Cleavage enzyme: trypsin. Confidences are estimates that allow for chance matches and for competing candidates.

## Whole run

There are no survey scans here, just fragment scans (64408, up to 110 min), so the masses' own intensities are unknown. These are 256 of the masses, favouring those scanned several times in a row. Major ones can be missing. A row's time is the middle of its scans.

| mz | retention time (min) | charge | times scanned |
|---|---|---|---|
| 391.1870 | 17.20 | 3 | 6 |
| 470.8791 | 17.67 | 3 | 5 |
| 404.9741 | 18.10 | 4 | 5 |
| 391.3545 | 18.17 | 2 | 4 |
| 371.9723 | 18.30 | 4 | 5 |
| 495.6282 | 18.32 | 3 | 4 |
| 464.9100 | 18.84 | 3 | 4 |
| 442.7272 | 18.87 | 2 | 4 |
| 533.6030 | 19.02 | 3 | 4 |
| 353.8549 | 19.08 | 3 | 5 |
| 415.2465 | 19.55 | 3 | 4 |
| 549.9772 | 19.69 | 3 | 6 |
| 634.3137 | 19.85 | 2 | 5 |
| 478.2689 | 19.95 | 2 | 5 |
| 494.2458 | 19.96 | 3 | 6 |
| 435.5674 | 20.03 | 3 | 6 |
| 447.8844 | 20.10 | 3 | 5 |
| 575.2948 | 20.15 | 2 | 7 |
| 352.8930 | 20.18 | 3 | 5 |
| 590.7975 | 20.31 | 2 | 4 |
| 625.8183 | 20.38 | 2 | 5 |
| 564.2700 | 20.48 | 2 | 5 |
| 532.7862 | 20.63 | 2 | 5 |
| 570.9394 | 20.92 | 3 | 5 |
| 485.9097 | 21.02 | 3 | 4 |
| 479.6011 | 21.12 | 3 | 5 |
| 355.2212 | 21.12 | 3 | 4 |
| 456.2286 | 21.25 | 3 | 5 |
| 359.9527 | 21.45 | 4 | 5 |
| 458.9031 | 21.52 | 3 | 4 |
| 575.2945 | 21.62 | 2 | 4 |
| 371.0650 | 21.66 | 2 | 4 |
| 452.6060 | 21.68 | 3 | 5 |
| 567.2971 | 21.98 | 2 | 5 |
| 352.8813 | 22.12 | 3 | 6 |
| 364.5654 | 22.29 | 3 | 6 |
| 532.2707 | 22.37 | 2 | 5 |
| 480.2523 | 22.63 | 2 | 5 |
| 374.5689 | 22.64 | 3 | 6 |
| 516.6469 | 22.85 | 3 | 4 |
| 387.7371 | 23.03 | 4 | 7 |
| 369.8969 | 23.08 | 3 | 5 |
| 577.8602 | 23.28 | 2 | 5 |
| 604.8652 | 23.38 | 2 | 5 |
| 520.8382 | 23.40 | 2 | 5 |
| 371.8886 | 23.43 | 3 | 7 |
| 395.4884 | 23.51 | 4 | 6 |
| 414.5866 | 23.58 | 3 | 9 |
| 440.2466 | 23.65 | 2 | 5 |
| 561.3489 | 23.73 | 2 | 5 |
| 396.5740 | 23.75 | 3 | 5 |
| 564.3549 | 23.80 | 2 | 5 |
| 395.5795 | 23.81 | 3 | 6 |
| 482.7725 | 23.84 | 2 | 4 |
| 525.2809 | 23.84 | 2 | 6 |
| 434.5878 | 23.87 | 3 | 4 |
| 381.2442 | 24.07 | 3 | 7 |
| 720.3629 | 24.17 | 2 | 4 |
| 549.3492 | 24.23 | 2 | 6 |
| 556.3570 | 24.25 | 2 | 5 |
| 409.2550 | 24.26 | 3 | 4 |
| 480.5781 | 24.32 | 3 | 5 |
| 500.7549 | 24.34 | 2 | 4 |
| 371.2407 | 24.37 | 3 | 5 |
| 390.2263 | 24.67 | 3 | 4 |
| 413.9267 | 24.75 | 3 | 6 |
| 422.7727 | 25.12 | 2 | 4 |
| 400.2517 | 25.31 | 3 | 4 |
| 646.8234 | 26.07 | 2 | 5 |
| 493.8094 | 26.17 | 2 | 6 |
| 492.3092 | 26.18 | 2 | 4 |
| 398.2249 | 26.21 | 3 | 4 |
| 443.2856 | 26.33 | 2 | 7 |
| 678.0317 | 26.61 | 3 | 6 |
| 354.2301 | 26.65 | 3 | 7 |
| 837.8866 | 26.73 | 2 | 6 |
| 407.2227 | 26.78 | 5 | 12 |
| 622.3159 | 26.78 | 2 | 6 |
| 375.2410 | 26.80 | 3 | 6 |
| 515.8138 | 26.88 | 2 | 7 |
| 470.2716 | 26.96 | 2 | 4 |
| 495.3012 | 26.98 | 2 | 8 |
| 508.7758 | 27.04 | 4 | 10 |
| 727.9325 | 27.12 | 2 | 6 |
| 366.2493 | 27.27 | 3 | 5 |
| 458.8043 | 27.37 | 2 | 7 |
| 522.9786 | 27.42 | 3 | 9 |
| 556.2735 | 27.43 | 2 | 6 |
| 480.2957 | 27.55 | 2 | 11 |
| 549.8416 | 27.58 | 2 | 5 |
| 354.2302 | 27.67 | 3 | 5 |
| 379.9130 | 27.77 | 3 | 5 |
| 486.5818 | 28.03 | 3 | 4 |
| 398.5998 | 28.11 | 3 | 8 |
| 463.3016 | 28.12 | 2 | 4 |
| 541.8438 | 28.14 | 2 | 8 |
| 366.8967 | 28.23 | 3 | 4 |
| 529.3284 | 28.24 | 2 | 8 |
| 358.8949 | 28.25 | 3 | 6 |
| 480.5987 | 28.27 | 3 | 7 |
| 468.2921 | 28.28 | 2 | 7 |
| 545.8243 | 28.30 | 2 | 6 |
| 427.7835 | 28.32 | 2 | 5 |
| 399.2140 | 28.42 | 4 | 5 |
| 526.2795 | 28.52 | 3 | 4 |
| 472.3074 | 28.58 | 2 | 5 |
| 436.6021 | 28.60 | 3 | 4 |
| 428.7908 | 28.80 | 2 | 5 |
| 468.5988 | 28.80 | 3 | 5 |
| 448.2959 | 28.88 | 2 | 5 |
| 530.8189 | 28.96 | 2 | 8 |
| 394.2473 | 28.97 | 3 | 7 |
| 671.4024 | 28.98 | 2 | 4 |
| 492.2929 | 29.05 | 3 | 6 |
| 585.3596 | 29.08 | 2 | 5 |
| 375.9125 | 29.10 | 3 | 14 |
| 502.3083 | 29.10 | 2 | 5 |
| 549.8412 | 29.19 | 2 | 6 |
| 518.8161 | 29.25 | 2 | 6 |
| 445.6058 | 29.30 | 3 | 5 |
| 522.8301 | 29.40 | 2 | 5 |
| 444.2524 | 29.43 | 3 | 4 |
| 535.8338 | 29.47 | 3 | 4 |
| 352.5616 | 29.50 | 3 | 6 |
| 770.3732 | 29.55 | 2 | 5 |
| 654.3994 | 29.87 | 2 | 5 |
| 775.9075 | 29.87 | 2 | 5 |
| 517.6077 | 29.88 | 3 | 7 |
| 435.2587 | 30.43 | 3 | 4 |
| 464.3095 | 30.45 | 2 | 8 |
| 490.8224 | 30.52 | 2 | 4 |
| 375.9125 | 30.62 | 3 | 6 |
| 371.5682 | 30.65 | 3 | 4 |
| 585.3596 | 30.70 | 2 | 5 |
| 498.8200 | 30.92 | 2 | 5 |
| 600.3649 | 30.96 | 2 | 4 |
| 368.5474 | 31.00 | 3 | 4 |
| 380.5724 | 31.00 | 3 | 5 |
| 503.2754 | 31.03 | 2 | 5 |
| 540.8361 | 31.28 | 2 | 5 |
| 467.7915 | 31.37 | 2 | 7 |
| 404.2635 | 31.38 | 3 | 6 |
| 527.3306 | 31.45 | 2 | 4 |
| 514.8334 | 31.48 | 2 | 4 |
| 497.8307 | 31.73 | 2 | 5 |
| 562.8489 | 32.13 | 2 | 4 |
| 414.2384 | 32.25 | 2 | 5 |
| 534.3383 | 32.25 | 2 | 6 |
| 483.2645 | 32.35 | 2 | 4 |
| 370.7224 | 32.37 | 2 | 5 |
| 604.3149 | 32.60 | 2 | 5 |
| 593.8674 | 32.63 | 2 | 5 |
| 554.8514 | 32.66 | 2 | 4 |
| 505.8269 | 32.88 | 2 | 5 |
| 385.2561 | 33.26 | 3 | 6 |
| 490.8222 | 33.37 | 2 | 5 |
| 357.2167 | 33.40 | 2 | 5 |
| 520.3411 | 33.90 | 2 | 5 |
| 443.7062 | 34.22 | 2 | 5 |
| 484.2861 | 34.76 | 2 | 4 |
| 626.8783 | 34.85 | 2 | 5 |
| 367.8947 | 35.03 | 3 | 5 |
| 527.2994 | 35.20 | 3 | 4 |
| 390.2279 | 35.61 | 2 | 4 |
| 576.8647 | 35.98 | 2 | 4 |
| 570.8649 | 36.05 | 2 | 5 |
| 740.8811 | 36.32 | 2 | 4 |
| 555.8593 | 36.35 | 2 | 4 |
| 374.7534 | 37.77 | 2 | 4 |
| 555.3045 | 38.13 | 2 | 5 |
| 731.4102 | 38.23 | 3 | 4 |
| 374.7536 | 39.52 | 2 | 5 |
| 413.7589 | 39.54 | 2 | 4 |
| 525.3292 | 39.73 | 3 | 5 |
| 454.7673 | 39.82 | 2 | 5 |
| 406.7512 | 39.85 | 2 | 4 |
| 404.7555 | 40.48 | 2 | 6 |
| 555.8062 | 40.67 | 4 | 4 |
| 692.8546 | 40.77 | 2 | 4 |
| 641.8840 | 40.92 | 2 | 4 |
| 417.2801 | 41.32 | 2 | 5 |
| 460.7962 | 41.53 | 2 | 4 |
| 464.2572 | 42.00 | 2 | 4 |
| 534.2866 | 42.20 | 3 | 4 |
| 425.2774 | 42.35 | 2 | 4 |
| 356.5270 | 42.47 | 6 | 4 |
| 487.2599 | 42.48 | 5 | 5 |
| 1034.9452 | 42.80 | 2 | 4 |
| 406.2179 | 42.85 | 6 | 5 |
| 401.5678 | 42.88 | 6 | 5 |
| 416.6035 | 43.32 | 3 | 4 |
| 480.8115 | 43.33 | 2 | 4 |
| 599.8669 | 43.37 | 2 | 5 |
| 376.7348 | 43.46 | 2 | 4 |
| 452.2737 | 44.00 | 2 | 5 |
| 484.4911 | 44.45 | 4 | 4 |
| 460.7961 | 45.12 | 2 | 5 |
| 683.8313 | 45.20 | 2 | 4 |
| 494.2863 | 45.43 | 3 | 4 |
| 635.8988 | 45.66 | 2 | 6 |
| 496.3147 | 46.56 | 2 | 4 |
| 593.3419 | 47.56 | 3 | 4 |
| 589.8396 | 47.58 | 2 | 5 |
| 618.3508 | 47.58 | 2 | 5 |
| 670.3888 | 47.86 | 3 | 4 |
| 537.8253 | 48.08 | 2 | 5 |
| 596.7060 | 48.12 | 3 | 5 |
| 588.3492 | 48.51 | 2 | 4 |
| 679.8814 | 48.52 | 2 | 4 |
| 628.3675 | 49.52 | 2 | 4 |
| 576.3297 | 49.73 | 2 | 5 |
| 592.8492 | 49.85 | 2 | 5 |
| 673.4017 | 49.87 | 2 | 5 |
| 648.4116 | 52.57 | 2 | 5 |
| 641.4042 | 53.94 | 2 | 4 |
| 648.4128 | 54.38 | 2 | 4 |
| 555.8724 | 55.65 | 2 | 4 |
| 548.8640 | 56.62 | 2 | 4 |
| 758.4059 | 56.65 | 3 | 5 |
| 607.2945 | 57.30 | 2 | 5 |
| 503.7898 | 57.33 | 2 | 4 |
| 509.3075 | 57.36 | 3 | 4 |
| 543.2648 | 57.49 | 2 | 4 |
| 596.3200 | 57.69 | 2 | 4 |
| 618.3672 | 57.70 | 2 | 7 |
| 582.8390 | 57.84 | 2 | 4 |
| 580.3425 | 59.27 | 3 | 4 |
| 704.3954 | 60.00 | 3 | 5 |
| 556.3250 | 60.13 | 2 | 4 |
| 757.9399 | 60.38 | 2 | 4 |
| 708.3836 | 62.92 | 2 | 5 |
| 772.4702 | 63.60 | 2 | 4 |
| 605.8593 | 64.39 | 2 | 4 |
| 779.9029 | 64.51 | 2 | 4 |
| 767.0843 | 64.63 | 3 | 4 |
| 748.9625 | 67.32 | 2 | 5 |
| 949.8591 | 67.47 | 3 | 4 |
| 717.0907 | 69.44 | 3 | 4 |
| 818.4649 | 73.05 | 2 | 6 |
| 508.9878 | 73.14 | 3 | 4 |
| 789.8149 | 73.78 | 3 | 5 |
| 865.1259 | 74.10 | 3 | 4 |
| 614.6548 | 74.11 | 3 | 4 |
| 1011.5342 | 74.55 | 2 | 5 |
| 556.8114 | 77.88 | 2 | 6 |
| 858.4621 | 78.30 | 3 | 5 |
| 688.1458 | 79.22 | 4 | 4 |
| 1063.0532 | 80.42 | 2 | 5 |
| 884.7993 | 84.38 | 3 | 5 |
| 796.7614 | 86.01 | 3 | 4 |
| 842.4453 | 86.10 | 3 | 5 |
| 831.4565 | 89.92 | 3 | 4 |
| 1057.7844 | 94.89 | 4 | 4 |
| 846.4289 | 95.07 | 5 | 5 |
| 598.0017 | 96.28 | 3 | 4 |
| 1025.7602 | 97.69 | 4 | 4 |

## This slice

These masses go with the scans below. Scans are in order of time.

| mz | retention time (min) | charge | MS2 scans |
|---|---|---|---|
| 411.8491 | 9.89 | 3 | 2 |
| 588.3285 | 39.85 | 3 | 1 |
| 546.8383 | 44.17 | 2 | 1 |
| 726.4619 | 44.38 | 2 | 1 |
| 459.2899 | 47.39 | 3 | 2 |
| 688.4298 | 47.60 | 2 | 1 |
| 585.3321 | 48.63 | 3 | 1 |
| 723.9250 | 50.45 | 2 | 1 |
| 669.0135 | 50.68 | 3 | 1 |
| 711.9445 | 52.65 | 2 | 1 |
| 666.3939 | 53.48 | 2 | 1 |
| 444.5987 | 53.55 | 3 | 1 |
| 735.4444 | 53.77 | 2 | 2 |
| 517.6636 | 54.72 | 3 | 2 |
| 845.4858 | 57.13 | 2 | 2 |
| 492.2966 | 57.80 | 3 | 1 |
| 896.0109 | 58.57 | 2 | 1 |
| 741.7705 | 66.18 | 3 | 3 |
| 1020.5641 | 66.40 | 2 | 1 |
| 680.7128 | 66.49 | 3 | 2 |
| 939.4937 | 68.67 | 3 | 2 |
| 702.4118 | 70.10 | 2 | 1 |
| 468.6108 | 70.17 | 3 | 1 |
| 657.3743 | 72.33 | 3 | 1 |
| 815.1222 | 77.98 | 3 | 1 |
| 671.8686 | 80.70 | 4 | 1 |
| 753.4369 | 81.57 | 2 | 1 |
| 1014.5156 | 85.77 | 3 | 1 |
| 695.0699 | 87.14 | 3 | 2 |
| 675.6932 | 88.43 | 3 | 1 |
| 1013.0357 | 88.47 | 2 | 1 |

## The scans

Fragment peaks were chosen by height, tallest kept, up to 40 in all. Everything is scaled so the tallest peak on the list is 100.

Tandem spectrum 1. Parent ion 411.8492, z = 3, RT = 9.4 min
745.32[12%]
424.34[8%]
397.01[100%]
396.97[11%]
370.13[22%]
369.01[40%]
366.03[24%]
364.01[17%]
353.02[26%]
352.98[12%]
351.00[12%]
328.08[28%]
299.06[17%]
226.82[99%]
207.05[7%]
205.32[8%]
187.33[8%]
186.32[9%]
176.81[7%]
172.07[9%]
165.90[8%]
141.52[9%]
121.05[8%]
Matches: no confident match

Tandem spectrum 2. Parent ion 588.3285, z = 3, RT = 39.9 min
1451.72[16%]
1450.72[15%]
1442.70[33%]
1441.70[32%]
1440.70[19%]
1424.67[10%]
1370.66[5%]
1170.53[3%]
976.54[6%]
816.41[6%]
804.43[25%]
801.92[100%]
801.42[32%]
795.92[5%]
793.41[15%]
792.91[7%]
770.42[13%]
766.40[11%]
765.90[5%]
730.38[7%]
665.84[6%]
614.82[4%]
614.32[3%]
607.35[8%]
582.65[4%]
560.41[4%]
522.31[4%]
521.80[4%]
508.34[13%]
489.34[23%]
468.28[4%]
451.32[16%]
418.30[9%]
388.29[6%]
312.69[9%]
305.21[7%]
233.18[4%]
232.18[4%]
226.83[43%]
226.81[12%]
Matches:
- (+304.21)-YRYPENQGK(+304.21) (0.90)
Labelled peaks: 305.21 is cleaved tag; 312.69 is b2^2; 451.32 is y1; 468.28 is b1; 508.34 is y2; 582.65 is prec-NH3^3; 607.35 is b2-NH3; 770.42 is b3-NH3; 976.54 is y6

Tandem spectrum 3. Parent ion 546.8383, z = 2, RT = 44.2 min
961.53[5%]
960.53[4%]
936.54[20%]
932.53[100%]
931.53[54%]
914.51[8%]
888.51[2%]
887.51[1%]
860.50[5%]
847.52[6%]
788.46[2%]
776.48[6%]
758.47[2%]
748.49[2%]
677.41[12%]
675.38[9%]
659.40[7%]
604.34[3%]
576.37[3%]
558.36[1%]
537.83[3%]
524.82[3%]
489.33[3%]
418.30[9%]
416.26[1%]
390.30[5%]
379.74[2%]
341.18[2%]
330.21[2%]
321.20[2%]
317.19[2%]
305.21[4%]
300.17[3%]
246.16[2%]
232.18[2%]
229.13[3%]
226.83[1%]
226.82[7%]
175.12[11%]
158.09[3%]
Matches:
- (+304.21)-IASTVAAR (0.99)
Labelled peaks: 158.09 is y1-NH3; 175.12 is y1; 229.13 is y2-NH3; 246.16 is y2; 300.17 is y3-NH3; 305.21 is cleaved tag; 317.19 is y3; 390.30 is a1; 416.26 is y4; 418.30 is b1; 489.33 is b2; 537.83 is prec-H2O^2; 558.36 is b3-H2O; 576.37 is b3; 604.34 is y6; 659.40 is b4-H2O; 675.38 is y7; 677.41 is b4; 748.49 is a5; 758.47 is b5-H2O; 776.48 is b5; 847.52 is b6

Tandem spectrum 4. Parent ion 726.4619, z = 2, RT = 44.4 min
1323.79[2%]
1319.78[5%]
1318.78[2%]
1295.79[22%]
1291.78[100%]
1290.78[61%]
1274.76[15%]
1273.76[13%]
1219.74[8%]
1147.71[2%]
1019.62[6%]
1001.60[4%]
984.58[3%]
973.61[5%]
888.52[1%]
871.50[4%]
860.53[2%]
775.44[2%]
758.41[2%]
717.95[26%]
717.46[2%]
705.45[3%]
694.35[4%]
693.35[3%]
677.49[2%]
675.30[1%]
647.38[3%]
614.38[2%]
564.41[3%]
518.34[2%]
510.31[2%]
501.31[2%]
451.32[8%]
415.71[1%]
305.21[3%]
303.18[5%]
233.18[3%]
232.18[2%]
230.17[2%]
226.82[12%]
Matches:
- (+304.21)-GREQILK(+304.21) (0.98)
Labelled peaks: 305.21 is cleaved tag; 451.32 is y1; 501.31 is b6^2; 518.34 is b2; 564.41 is y2; 647.38 is b3; 677.49 is y3; 717.46 is prec-H2O^2; 717.95 is prec-NH3^2; 758.41 is b4-NH3; 775.44 is b4; 860.53 is a5; 871.50 is b5-NH3; 888.52 is b5; 973.61 is a6; 984.58 is b6-NH3; 1001.60 is b6

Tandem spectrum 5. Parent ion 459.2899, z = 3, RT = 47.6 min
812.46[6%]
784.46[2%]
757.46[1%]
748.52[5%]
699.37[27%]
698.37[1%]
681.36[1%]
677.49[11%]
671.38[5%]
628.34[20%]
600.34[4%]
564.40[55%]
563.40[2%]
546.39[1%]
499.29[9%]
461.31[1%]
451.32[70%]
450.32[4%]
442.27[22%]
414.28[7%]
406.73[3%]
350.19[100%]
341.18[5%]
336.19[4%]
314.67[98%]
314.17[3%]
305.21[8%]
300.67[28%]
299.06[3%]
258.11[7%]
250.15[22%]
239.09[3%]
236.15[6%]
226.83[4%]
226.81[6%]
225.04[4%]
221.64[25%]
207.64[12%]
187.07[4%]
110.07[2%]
Matches:
- (+304.21)-HGEALLK(+304.21) (0.99)
Labelled peaks: 110.07 is imm. H; 187.07 is int GE; 221.64 is b1^2; 250.15 is b2^2; 258.11 is int GEA; 305.21 is cleaved tag; 314.17 is int EAL; 314.67 is b3^2; 341.18 is b4-H2O^2; 350.19 is b4^2; 406.73 is b5^2; 414.28 is a1; 442.27 is b1; 451.32 is y1; 499.29 is b2; 546.39 is y2-H2O; 564.40 is y2; 600.34 is a3; 628.34 is b3; 671.38 is a4; 677.49 is y3; 681.36 is b4-H2O; 699.37 is b4; 748.52 is y4; 784.46 is a5; 812.46 is b5

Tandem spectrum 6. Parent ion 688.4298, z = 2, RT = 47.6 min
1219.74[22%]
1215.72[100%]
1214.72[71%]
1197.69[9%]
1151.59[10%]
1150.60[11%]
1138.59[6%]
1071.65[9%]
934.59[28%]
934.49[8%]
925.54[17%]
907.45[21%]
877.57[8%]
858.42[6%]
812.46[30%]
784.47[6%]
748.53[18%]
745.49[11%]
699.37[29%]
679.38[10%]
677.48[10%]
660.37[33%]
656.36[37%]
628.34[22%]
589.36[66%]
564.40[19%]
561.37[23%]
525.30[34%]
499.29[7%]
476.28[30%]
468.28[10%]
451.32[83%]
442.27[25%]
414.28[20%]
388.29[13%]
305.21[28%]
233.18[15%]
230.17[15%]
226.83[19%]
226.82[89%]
The same neutral mass as scan 5, in a different charge state and at about the same time. The peaks in common include scan 5's b2, b3, b4, b5, y1, y2, y3 and y4.
Matches:
- (+304.21)-HGEALLK(+304.21) (0.99)
Labelled peaks: 305.21 is cleaved tag; 414.28 is a1; 442.27 is b1; 451.32 is y1; 499.29 is b2; 564.40 is y2; 628.34 is b3; 677.48 is y3; 699.37 is b4; 748.53 is y4; 784.47 is a5; 812.46 is b5; 877.57 is y5; 925.54 is b6; 934.59 is y6

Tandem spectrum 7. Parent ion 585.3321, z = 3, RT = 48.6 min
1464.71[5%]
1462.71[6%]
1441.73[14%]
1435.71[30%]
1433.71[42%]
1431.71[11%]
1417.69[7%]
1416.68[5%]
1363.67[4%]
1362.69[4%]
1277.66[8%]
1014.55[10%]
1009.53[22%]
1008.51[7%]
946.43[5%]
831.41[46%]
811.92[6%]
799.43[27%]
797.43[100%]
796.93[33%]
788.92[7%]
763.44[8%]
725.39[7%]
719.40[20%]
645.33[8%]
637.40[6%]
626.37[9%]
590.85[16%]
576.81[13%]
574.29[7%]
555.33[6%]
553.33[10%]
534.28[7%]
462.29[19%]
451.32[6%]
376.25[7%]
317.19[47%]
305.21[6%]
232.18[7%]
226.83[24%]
Matches:
- (+304.21)-AK(+304.21)DWAAADAAR (0.99)
Labelled peaks: 305.21 is cleaved tag; 317.19 is y3; 376.25 is b1; 462.29 is b3^2; 555.33 is b4^2; 574.29 is y6; 590.85 is b5^2; 626.37 is b6^2; 645.33 is y7; 719.40 is b8^2; 831.41 is y8; 946.43 is y9

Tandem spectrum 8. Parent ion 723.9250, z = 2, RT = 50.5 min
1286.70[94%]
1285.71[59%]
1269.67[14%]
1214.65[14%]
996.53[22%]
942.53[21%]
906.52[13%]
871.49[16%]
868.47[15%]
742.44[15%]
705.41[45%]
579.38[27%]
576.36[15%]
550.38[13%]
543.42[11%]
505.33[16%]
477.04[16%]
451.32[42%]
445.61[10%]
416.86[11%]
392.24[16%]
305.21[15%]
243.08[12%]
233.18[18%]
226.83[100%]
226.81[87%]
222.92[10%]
Matches:
- (+304.21)-SIAEYQK(+304.21) (0.99)
Labelled peaks: 305.21 is cleaved tag; 392.24 is b1; 451.32 is y1; 505.33 is b2; 576.36 is b3; 579.38 is y2; 705.41 is b4; 742.44 is y3; 868.47 is b5; 871.49 is y4; 942.53 is y5; 996.53 is b6

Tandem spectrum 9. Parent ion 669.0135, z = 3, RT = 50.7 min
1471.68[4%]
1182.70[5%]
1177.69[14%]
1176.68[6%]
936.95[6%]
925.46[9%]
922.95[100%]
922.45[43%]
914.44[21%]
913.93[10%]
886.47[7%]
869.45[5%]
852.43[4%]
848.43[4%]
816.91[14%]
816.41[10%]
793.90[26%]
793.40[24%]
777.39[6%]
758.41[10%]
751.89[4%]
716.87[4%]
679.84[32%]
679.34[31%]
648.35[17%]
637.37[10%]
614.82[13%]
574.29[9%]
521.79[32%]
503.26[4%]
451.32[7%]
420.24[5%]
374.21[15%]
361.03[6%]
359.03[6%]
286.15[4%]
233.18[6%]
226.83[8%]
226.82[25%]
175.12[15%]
Matches:
- (+304.21)-DLDEADRQALAEAQR (0.99)
Labelled peaks: 175.12 is y1; 286.15 is y2-NH3; 374.21 is y3; 420.24 is b1; 503.26 is y4; 521.79 is y9^2; 574.29 is y5; 614.82 is y11^2; 648.35 is b3; 679.34 is y12^2; 679.84 is y12^2 13C; 751.89 is b11^2; 758.41 is y7; 777.39 is b4; 793.40 is y14^2; 793.90 is y14^2 13C; 816.41 is b12^2; 816.91 is b12^2 13C; 848.43 is b5; 869.45 is y8-NH3; 886.47 is y8

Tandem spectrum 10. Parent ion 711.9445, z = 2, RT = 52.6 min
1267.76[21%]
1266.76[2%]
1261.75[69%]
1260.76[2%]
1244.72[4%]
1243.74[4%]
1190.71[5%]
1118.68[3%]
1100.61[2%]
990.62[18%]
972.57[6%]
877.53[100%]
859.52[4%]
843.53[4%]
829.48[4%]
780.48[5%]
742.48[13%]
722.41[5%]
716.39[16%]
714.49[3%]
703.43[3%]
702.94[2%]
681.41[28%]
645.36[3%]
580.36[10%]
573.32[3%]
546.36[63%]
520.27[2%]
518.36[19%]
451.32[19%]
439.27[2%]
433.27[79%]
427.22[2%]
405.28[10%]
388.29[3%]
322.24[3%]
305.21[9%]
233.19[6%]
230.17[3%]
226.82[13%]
Matches:
- (+304.21)-QIPVTEK(+304.21) (0.99)
Labelled peaks: 305.21 is cleaved tag; 405.28 is a1; 427.22 is int PVTE; 433.27 is b1; 439.27 is y5^2; 451.32 is y1; 518.36 is a2; 546.36 is b2; 580.36 is y2; 681.41 is y3; 702.94 is prec-H2O^2; 703.43 is prec-NH3^2; 714.49 is a4; 742.48 is b4; 780.48 is y4; 843.53 is b5; 859.52 is y5-H2O; 877.53 is y5; 972.57 is b6; 990.62 is y6

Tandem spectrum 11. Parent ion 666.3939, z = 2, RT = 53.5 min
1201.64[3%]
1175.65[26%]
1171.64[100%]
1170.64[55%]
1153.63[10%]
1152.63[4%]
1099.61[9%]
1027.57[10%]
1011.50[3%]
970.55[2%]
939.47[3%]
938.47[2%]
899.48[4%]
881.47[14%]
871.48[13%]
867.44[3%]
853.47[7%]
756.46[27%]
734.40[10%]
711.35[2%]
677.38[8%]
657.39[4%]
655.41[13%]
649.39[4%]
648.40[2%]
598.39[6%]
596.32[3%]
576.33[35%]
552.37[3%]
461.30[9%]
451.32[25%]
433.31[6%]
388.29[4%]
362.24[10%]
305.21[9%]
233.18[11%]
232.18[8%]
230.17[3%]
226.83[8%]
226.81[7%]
Matches:
- (+304.21)-GVDTGFK(+304.21) (0.99)
Labelled peaks: 305.21 is cleaved tag; 362.24 is b1; 433.31 is a2; 451.32 is y1; 461.30 is b2; 576.33 is b3; 598.39 is y2; 649.39 is a4; 655.41 is y3; 657.39 is prec-H2O^2; 677.38 is b4; 734.40 is b5; 756.46 is y4; 853.47 is y5-H2O; 871.48 is y5; 881.47 is b6; 970.55 is y6

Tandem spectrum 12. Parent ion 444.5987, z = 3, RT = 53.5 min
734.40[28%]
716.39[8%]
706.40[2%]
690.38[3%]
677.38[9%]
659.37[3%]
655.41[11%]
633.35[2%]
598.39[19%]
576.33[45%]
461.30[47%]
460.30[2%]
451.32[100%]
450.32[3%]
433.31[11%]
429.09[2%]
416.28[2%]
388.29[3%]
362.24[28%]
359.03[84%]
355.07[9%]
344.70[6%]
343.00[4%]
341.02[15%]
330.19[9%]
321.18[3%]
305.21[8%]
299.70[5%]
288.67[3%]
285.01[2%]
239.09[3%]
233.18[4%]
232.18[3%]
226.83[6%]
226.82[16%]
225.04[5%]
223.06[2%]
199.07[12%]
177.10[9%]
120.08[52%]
Same neutral mass as scan 11, in a different charge state and at about the same time. Recurring here: scan 11's b1, b2, b3, b4, b5, y1, y2 and y3.
Matches:
- (+304.21)-GVDTGFK(+304.21) (0.99)
Labelled peaks: 120.08 is imm. F; 299.70 is y2^2; 305.21 is cleaved tag; 362.24 is b1; 433.31 is a2; 451.32 is y1; 461.30 is b2; 576.33 is b3; 598.39 is y2; 655.41 is y3; 659.37 is b4-H2O; 677.38 is b4; 706.40 is a5; 716.39 is b5-H2O; 734.40 is b5

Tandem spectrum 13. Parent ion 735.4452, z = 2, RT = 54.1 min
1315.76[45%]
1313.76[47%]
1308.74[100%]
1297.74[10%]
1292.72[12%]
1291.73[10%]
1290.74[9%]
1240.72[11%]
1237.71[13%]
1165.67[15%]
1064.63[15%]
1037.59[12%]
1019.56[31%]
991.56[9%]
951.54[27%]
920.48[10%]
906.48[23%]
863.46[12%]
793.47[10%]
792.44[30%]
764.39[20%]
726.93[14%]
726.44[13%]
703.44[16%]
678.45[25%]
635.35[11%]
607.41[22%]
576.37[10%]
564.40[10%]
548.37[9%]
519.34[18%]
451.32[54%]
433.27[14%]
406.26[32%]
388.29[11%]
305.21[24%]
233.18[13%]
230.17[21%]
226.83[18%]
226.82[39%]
Matches:
- (+304.21)-TIGTDNLK(+304.21) (0.99)
Labelled peaks: 305.21 is cleaved tag; 406.26 is b1; 451.32 is y1; 519.34 is b2; 548.37 is a3; 564.40 is y2; 576.37 is b3; 678.45 is y3; 726.44 is prec-H2O^2; 726.93 is prec-NH3^2; 792.44 is b5; 793.47 is y4; 906.48 is b6; 951.54 is y6; 1019.56 is b7; 1064.63 is y7
Likely also present: (+304.21)-QAMEVGVK(+304.21)/2 at m/z 735.44, with 607.41 is y3; 635.35 is b3; 764.39 is b4; 863.46 is b5; 920.48 is b6

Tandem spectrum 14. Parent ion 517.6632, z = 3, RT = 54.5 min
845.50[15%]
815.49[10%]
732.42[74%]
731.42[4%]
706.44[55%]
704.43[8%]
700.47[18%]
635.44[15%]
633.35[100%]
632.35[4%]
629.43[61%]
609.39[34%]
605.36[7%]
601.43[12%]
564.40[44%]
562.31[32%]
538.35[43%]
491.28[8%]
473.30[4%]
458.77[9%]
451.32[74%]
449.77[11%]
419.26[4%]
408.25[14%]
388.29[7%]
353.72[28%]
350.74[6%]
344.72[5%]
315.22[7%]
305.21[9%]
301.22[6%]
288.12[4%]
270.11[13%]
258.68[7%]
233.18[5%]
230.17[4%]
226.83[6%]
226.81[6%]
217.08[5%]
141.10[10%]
Matches:
- (+304.21)-NEAILAALK(+304.21) (0.95)
Labelled peaks: 305.21 is cleaved tag; 419.26 is b1; 451.32 is y1; 564.40 is y2; 635.44 is y3; 704.43 is a4; 732.42 is b4; 845.50 is b5
Likely also present: (+304.21)-GEAAVLPASK(+304.21)/3 at m/z 517.65, with 491.28 is b2; 538.35 is y2; 562.31 is b3; 609.39 is y3; 633.35 is b4; 706.44 is y4

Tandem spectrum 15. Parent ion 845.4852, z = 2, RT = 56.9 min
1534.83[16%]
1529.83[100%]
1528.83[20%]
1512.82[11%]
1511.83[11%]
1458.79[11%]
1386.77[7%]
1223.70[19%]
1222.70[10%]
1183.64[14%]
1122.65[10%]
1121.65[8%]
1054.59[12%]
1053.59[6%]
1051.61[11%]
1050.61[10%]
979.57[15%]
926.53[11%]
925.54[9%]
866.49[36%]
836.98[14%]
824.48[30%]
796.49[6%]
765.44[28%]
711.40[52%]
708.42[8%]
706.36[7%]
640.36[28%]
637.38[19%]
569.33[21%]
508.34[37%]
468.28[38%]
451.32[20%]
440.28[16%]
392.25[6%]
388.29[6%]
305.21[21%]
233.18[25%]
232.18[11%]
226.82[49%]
Matches:
- (+304.21)-YTAAITGAEGK(+304.21) (0.99)
Labelled peaks: 305.21 is cleaved tag; 440.28 is a1; 451.32 is y1; 468.28 is b1; 508.34 is y2; 569.33 is b2; 637.38 is y3; 640.36 is b3; 708.42 is y4; 711.40 is b4; 765.44 is y5; 796.49 is a5; 824.48 is b5; 866.49 is y6; 925.54 is b6; 979.57 is y7; 1050.61 is y8; 1051.61 is y8 13C; 1053.59 is b8; 1121.65 is y9; 1122.65 is y9 13C; 1222.70 is y10

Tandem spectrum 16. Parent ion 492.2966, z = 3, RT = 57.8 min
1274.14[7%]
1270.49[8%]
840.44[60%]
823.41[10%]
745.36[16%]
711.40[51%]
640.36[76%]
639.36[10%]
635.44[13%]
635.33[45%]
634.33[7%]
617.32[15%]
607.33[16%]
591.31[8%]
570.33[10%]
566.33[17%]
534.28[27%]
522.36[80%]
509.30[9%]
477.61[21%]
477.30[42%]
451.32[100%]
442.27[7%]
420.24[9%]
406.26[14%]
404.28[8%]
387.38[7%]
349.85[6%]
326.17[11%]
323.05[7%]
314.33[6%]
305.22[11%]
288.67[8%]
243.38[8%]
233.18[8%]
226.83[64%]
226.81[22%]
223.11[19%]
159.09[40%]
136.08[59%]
Matches:
- (+304.21)-TAYAELAK(+304.21) (0.99)
Labelled peaks: 136.08 is imm. Y; 305.22 is cleaved tag; 406.26 is b1; 451.32 is y1; 477.30 is b2; 522.36 is y2; 635.44 is y3; 640.36 is b3; 711.40 is b4; 840.44 is b5

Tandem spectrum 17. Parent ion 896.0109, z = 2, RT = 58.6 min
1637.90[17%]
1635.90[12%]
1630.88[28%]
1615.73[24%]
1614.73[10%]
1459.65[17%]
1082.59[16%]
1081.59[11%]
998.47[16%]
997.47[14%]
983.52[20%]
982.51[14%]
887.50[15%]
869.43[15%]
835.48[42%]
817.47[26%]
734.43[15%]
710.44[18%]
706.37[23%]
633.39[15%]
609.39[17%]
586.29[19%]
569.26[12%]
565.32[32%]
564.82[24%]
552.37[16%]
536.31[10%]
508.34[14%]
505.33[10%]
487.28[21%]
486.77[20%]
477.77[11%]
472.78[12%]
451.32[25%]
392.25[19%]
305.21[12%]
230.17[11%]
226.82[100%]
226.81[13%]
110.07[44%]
Matches:
- (+304.21)-SQADYLVTTGK(+304.21) (0.99)
Labelled peaks: 305.21 is cleaved tag; 392.25 is b1; 451.32 is y1; 508.34 is y2; 609.39 is y3; 706.37 is b4; 710.44 is y4; 869.43 is b5; 887.50 is prec-NH3^2; 982.51 is b6; 1081.59 is b7
Likely also present: (+304.21)-SIGATTHVGVTASSDTFYPGQER/3 at m/z 895.78, with 505.33 is b2; 586.29 is y5; 633.39 is b4; 734.43 is b5; 835.48 is b6; 997.47 is y8; 1614.73 is y15

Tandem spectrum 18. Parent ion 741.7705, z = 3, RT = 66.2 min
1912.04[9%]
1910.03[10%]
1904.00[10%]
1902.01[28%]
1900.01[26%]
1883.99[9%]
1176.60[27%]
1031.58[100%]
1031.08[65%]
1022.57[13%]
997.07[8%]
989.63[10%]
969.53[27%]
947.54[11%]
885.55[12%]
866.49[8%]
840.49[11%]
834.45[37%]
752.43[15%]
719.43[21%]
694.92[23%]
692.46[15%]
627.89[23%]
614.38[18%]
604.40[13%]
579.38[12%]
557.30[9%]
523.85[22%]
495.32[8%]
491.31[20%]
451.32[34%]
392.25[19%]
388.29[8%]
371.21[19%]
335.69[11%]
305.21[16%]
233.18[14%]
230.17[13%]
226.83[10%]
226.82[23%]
Matches:
- (+304.21)-HDLAVEPPAPTVLQK(+304.21) (0.99)
Labelled peaks: 305.21 is cleaved tag; 335.69 is b3^2; 371.21 is b4^2; 451.32 is y1; 495.32 is y6^2; 557.30 is b2; 579.38 is y2; 627.89 is y9^2; 692.46 is y3; 840.49 is b5; 969.53 is b6; 989.63 is y6

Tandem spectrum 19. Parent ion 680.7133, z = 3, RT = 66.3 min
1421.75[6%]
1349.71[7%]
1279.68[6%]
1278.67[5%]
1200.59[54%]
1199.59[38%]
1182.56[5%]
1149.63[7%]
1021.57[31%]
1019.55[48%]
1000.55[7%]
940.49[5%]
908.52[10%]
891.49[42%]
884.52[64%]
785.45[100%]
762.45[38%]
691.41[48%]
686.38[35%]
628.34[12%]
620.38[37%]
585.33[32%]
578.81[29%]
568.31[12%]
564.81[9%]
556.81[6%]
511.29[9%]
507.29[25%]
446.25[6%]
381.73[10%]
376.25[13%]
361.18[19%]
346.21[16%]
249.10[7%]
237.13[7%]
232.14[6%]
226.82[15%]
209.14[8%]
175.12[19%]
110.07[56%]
Matches:
- (+304.21)-AMLAAEQHVVTPALER (0.99)
Labelled peaks: 110.07 is imm. H; 175.12 is y1; 209.14 is int HV-CO; 237.13 is int HV; 376.25 is b1; 507.29 is b2; 511.29 is y9^2; 568.31 is y5-NH3; 578.81 is b8^2; 585.33 is y5; 620.38 is b3; 628.34 is b9^2; 686.38 is y6; 691.41 is b4; 762.45 is b5; 785.45 is y7; 884.52 is y8; 891.49 is b6; 1019.55 is b7; 1021.57 is y9; 1149.63 is y10; 1278.67 is y11; 1279.68 is y11 13C; 1349.71 is y12

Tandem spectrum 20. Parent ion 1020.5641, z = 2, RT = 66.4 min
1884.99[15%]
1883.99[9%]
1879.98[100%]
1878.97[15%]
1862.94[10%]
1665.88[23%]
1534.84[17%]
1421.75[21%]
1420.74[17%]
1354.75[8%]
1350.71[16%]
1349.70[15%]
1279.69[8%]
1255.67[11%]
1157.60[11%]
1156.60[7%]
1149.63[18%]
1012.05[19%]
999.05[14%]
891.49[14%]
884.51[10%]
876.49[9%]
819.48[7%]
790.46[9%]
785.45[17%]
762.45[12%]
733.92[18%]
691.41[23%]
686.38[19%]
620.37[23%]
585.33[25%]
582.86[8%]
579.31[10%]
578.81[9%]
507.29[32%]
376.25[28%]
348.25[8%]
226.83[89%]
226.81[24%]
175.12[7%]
The same neutral mass as scan 19, in a different charge state and at about the same time. The peaks in common include scan 19's b8^2, y1, y5, y6, y7, y8, y10 and y12.
Matches:
- (+304.21)-AMLAAEQHVVTPALER (0.99)
Labelled peaks: 175.12 is y1; 348.25 is a1; 376.25 is b1; 507.29 is b2; 578.81 is b8^2; 579.31 is b8^2 13C; 585.33 is y5; 620.37 is b3; 686.38 is y6; 691.41 is b4; 762.45 is b5; 785.45 is y7; 884.51 is y8; 891.49 is b6; 1012.05 is prec-NH3^2; 1149.63 is y10; 1156.60 is b8; 1255.67 is b9; 1349.70 is y12; 1350.71 is y12 13C; 1354.75 is b10; 1420.74 is y13; 1421.75 is y13 13C; 1534.84 is b12-H2O

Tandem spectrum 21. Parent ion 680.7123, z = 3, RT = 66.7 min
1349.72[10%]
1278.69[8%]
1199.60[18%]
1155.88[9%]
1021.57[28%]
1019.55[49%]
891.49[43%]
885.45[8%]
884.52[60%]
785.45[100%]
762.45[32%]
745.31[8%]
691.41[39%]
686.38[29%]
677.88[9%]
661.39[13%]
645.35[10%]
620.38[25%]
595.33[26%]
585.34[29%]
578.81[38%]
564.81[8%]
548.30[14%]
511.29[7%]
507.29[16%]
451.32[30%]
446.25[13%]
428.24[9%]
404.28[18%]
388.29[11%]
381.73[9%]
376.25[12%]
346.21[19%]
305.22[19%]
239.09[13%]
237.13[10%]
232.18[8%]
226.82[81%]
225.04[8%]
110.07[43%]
The same neutral mass as scan 20, at another charge and at about the same time. The peaks in common include scan 20's b5, b6, b8^2, y5, y6, y7, y8 and y12.
Matches:
- (+304.21)-AMLAAEQHVVTPALER (0.99)
Labelled peaks: 110.07 is imm. H; 237.13 is int HV; 305.22 is cleaved tag; 376.25 is b1; 507.29 is b2; 511.29 is y9^2; 578.81 is b8^2; 585.34 is y5; 620.38 is b3; 677.88 is b10^2; 686.38 is y6; 691.41 is b4; 762.45 is b5; 785.45 is y7; 884.52 is y8; 891.49 is b6; 1019.55 is b7; 1021.57 is y9; 1278.69 is y11; 1349.72 is y12

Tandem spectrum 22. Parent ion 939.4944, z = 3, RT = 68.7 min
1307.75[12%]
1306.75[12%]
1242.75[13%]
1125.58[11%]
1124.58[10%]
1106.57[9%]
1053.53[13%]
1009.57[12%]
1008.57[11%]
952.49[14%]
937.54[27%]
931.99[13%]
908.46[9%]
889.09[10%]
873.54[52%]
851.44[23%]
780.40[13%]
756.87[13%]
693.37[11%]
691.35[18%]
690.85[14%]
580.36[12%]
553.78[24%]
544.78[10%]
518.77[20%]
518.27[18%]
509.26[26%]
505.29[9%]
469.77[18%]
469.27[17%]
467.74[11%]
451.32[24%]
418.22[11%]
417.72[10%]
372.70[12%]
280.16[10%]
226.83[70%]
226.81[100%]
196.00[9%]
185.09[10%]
Matches: no peptide assigned

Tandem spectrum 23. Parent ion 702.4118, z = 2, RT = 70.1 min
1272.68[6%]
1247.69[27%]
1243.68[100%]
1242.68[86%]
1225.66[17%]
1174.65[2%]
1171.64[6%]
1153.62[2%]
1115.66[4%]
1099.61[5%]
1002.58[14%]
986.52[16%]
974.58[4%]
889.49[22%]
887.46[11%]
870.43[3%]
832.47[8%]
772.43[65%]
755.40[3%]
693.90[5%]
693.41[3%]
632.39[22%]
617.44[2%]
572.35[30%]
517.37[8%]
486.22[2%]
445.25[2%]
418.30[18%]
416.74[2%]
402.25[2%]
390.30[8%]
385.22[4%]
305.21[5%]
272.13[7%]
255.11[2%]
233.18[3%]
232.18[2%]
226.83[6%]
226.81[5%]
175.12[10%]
Matches:
- (+304.21)-LVDAEGLINR (0.99)
Labelled peaks: 175.12 is y1; 272.13 is y2-NH3; 305.21 is cleaved tag; 385.22 is y3-NH3; 390.30 is a1; 402.25 is y3; 418.30 is b1; 517.37 is b2; 572.35 is y5; 632.39 is b3; 693.41 is prec-H2O^2; 693.90 is prec-NH3^2; 755.40 is y7-NH3; 772.43 is y7; 832.47 is b5; 870.43 is y8-NH3; 887.46 is y8; 889.49 is b6; 974.58 is a7; 986.52 is y9; 1002.58 is b7; 1115.66 is b8

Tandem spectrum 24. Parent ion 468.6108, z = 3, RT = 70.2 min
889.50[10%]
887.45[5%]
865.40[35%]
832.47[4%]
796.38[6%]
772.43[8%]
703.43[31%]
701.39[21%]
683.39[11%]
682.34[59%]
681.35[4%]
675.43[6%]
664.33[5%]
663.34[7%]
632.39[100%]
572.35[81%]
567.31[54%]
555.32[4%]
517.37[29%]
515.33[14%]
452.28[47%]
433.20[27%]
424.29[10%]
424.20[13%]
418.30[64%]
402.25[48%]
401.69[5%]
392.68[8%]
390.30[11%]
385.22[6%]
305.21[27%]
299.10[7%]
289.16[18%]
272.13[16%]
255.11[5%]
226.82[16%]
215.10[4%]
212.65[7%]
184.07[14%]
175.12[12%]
The same neutral mass as scan 23, in a different charge state and at about the same time. The peaks in common include scan 23's b3, b5, b6, y1, y3, y5, y7 and y8.
Matches:
- (+304.21)-LVDAEGLINR (0.99)
Labelled peaks: 175.12 is y1; 215.10 is int VD; 272.13 is y2-NH3; 289.16 is y2; 305.21 is cleaved tag; 385.22 is y3-NH3; 390.30 is a1; 402.25 is y3; 418.30 is b1; 515.33 is y4; 517.37 is b2; 555.32 is y5-NH3; 572.35 is y5; 632.39 is b3; 675.43 is a4; 683.39 is y6-H2O; 701.39 is y6; 703.43 is b4; 772.43 is y7; 832.47 is b5; 887.45 is y8; 889.50 is b6

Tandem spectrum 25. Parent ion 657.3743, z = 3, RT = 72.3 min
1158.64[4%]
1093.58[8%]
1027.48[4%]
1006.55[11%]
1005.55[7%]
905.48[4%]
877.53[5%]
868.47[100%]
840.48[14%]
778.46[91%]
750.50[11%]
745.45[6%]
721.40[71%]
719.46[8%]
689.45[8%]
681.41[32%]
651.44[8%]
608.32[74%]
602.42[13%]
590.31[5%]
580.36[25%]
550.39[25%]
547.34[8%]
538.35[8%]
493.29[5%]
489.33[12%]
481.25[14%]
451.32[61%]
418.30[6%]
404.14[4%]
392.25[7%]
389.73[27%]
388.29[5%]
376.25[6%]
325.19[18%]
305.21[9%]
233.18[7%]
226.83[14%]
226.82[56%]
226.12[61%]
Matches:
- (+304.21)-STDIFPQVPTEK(+304.21) (0.99)
Labelled peaks: 226.12 is int PQ; 305.21 is cleaved tag; 325.19 is int PQV; 389.73 is y4^2; 392.25 is b1; 451.32 is y1; 493.29 is b2; 580.36 is y2; 590.31 is b3-H2O; 608.32 is b3; 681.41 is y3; 721.40 is b4; 778.46 is y4; 840.48 is a5; 868.47 is b5; 877.53 is y5; 1093.58 is b7

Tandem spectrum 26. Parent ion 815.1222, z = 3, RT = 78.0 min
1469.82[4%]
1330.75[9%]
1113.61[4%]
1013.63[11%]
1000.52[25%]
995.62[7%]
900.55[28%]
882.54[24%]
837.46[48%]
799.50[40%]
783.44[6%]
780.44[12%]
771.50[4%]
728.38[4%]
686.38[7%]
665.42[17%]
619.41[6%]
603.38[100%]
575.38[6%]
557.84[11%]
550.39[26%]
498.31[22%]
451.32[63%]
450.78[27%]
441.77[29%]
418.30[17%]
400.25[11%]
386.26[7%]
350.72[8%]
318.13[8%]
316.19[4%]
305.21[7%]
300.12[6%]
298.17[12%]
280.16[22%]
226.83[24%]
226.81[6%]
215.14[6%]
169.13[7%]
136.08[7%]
Matches:
- (+304.21)-IGQPVTITTDIYGDDVK(+304.21) (0.99)
Labelled peaks: 136.08 is imm. Y; 215.14 is int TI; 280.16 is int PVT-H2O; 298.17 is int PVT; 300.12 is int TTD-H2O; 305.21 is cleaved tag; 316.19 is int TIT; 318.13 is int TTD; 418.30 is b1; 451.32 is y1; 550.39 is y2; 575.38 is a3; 603.38 is b3; 665.42 is y3; 771.50 is a5; 780.44 is y4; 799.50 is b5; 837.46 is y5; 882.54 is b6-H2O; 900.55 is b6; 995.62 is b7-H2O; 1000.52 is y6; 1013.63 is b7; 1113.61 is y7; 1330.75 is b10

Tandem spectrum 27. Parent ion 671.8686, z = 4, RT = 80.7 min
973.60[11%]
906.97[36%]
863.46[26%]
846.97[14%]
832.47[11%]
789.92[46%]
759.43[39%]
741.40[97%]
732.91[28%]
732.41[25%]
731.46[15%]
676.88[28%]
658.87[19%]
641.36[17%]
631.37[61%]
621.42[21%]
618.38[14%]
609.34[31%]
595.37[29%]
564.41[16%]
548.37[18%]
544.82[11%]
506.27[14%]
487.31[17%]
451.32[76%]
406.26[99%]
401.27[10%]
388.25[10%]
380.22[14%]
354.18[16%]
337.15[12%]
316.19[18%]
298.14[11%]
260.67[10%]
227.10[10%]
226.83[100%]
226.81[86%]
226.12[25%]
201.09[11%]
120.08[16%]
Matches:
- (+304.21)-TPQQLSFDFVEDATPRPK(+304.21) (0.99)
Labelled peaks: 120.08 is imm. F; 226.12 is int PQ; 354.18 is int PQQ; 401.27 is y4^2; 406.26 is b1; 451.32 is y1; 487.31 is y6^2; 544.82 is y7^2; 548.37 is y2; 609.34 is y8^2; 631.37 is b3; 658.87 is y9^2; 732.41 is y10^2; 732.91 is y10^2 13C; 759.43 is b4; 789.92 is y11^2; 863.46 is y12^2; 906.97 is y13^2; 973.60 is y6

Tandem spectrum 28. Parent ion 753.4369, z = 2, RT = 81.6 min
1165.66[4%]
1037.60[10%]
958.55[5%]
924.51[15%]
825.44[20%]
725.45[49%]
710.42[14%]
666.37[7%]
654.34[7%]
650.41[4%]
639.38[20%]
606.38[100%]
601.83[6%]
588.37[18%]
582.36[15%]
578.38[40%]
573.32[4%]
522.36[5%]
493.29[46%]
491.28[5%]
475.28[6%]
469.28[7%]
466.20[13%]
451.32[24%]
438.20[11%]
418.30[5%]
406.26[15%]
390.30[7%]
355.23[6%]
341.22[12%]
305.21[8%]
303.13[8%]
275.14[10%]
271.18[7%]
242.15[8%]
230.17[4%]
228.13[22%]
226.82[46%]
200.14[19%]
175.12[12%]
Matches:
- NIIQLVDAGMK(+304.21) (0.99)
Labelled peaks: 200.14 is a2; 228.13 is b2; 305.21 is cleaved tag; 341.22 is b3; 355.23 is int IIQ; 451.32 is y1; 469.28 is b4; 582.36 is b5; 639.38 is y3; 710.42 is y4; 825.44 is y5; 924.51 is b9; 1037.60 is y7; 1165.66 is y8

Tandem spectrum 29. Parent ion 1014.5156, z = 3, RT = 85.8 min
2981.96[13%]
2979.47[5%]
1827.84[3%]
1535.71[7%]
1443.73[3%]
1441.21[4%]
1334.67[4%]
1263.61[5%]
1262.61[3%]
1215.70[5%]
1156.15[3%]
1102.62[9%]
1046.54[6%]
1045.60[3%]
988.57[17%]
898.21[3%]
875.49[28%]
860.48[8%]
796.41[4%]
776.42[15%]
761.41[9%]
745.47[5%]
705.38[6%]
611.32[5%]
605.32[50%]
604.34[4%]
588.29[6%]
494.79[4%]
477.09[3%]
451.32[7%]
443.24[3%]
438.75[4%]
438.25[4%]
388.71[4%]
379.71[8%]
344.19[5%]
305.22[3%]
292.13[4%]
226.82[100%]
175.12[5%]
Matches:
- (+304.21)-NGQTAVIGGIYQSDATDGEVGVPWFR (0.99)
Labelled peaks: 175.12 is y1; 292.13 is int YQ; 305.22 is cleaved tag; 588.29 is y4-NH3; 604.34 is b3; 605.32 is y4; 705.38 is b4; 761.41 is y6; 776.42 is b5; 860.48 is y7; 875.49 is b6; 988.57 is b7; 1045.60 is b8; 1046.54 is y9; 1102.62 is b9; 1215.70 is b10; 1262.61 is y11; 1263.61 is y11 13C; 1535.71 is y14

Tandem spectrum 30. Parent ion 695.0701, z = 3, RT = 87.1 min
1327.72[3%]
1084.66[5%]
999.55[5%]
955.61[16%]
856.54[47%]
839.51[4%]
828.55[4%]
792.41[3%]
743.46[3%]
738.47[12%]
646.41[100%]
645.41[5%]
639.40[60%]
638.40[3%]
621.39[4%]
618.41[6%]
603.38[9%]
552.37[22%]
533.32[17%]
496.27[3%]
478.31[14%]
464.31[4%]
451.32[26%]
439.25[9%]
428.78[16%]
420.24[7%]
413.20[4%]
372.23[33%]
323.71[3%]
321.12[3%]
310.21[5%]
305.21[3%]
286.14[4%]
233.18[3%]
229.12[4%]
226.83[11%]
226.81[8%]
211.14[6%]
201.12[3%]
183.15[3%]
Matches:
- (+304.21)-DLLPLVEGCTVSTK(+304.21) (0.99)
Labelled peaks: 183.15 is int LP-CO; 201.12 is int TV; 211.14 is int LP; 229.12 is int VE; 286.14 is int VEG; 305.21 is cleaved tag; 310.21 is int PLV; 420.24 is b1; 439.25 is int PLVE; 451.32 is y1; 496.27 is int PLVEG; 533.32 is b2; 552.37 is y2; 618.41 is a3; 621.39 is y3-H2O; 639.40 is y3; 646.41 is b3; 738.47 is y4; 743.46 is b4; 828.55 is a5; 839.51 is y5; 856.54 is b5; 955.61 is b6; 999.55 is y7; 1084.66 is b7; 1327.72 is b10-H2O

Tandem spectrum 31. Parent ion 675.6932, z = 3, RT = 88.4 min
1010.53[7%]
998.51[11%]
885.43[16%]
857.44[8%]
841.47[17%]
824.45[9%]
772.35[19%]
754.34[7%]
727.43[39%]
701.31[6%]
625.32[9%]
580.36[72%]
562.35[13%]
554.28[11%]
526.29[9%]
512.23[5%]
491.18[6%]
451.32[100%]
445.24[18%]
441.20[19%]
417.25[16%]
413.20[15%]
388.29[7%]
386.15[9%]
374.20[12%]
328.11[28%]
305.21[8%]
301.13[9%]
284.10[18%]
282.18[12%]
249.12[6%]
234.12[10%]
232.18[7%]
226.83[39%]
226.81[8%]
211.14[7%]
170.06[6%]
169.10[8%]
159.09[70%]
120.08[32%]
Matches:
- APLYPDDILWNFEK(+304.21) (0.99)
Labelled peaks: 120.08 is imm. F; 159.09 is imm. W; 169.10 is b2; 211.14 is int PL; 282.18 is b3; 301.13 is int WN; 305.21 is cleaved tag; 328.11 is int PDD; 374.20 is int PLY; 417.25 is a4; 441.20 is int PDDI; 445.24 is b4; 451.32 is y1; 491.18 is int YPDD; 554.28 is int PDDIL; 562.35 is y2-H2O; 580.36 is y2; 701.31 is int PLYPDD; 727.43 is y3; 754.34 is b7-H2O; 772.35 is b7; 824.45 is y4-NH3; 841.47 is y4; 857.44 is a8; 885.43 is b8; 998.51 is b9; 1010.53 is y5-NH3

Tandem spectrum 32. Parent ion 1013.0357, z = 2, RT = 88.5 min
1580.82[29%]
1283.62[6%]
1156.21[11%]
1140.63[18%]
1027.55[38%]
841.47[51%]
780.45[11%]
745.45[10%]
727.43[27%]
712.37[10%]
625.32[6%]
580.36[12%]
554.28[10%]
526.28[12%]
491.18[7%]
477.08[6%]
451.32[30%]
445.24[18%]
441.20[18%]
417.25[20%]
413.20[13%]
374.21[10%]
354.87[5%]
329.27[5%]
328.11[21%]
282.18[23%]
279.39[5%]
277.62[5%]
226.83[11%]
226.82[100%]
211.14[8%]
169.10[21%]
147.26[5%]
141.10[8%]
Same neutral mass as scan 31, in a different charge state and at about the same time. The peaks in common include scan 31's b2, b3, b4, y1, y2, y3 and y4.
Matches:
- APLYPDDILWNFEK(+304.21) (0.99)
Labelled peaks: 141.10 is a2; 169.10 is b2; 211.14 is int PL; 282.18 is b3; 328.11 is int PDD; 374.21 is int PLY; 417.25 is a4; 441.20 is int PDDI; 445.24 is b4; 451.32 is y1; 491.18 is int YPDD; 554.28 is int PDDIL; 580.36 is y2; 727.43 is y3; 841.47 is y4; 1027.55 is y5; 1140.63 is y6; 1580.82 is y10

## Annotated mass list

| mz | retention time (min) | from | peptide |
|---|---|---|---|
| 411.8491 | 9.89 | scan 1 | no label |
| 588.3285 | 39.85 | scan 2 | (+304.21)-YRYPENQGK(+304.21) |
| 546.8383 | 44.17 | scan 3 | (+304.21)-IASTVAAR |
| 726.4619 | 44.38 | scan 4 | (+304.21)-GREQILK(+304.21) |
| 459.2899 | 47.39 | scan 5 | (+304.21)-HGEALLK(+304.21) |
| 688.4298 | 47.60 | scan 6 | (+304.21)-HGEALLK(+304.21) |
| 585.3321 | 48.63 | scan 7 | (+304.21)-AK(+304.21)DWAAADAAR |
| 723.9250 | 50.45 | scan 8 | (+304.21)-SIAEYQK(+304.21) |
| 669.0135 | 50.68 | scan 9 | (+304.21)-DLDEADRQALAEAQR |
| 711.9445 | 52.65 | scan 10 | (+304.21)-QIPVTEK(+304.21) |
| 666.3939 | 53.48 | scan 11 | (+304.21)-GVDTGFK(+304.21) |
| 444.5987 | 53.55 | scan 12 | (+304.21)-GVDTGFK(+304.21) |
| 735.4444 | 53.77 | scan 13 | (+304.21)-TIGTDNLK(+304.21) |
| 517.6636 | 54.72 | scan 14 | (+304.21)-NEAILAALK(+304.21) |
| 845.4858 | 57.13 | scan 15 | (+304.21)-YTAAITGAEGK(+304.21) |
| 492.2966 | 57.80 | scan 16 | (+304.21)-TAYAELAK(+304.21) |
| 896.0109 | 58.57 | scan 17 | (+304.21)-SQADYLVTTGK(+304.21) |
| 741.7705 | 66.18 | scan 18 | (+304.21)-HDLAVEPPAPTVLQK(+304.21) |
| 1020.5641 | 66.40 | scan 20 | (+304.21)-AMLAAEQHVVTPALER |
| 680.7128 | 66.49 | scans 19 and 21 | (+304.21)-AMLAAEQHVVTPALER |
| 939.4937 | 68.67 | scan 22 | no label |
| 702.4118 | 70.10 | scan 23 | (+304.21)-LVDAEGLINR |
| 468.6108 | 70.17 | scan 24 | (+304.21)-LVDAEGLINR |
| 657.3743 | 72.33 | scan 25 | (+304.21)-STDIFPQVPTEK(+304.21) |
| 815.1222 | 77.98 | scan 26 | (+304.21)-IGQPVTITTDIYGDDVK(+304.21) |
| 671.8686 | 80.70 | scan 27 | (+304.21)-TPQQLSFDFVEDATPRPK(+304.21) |
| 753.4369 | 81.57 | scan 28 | NIIQLVDAGMK(+304.21) |
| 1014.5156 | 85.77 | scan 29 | (+304.21)-NGQTAVIGGIYQSDATDGEVGVPWFR |
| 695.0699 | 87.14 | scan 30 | (+304.21)-DLLPLVEGCTVSTK(+304.21) |
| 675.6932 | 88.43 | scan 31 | APLYPDDILWNFEK(+304.21) |
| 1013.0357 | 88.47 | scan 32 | APLYPDDILWNFEK(+304.21) |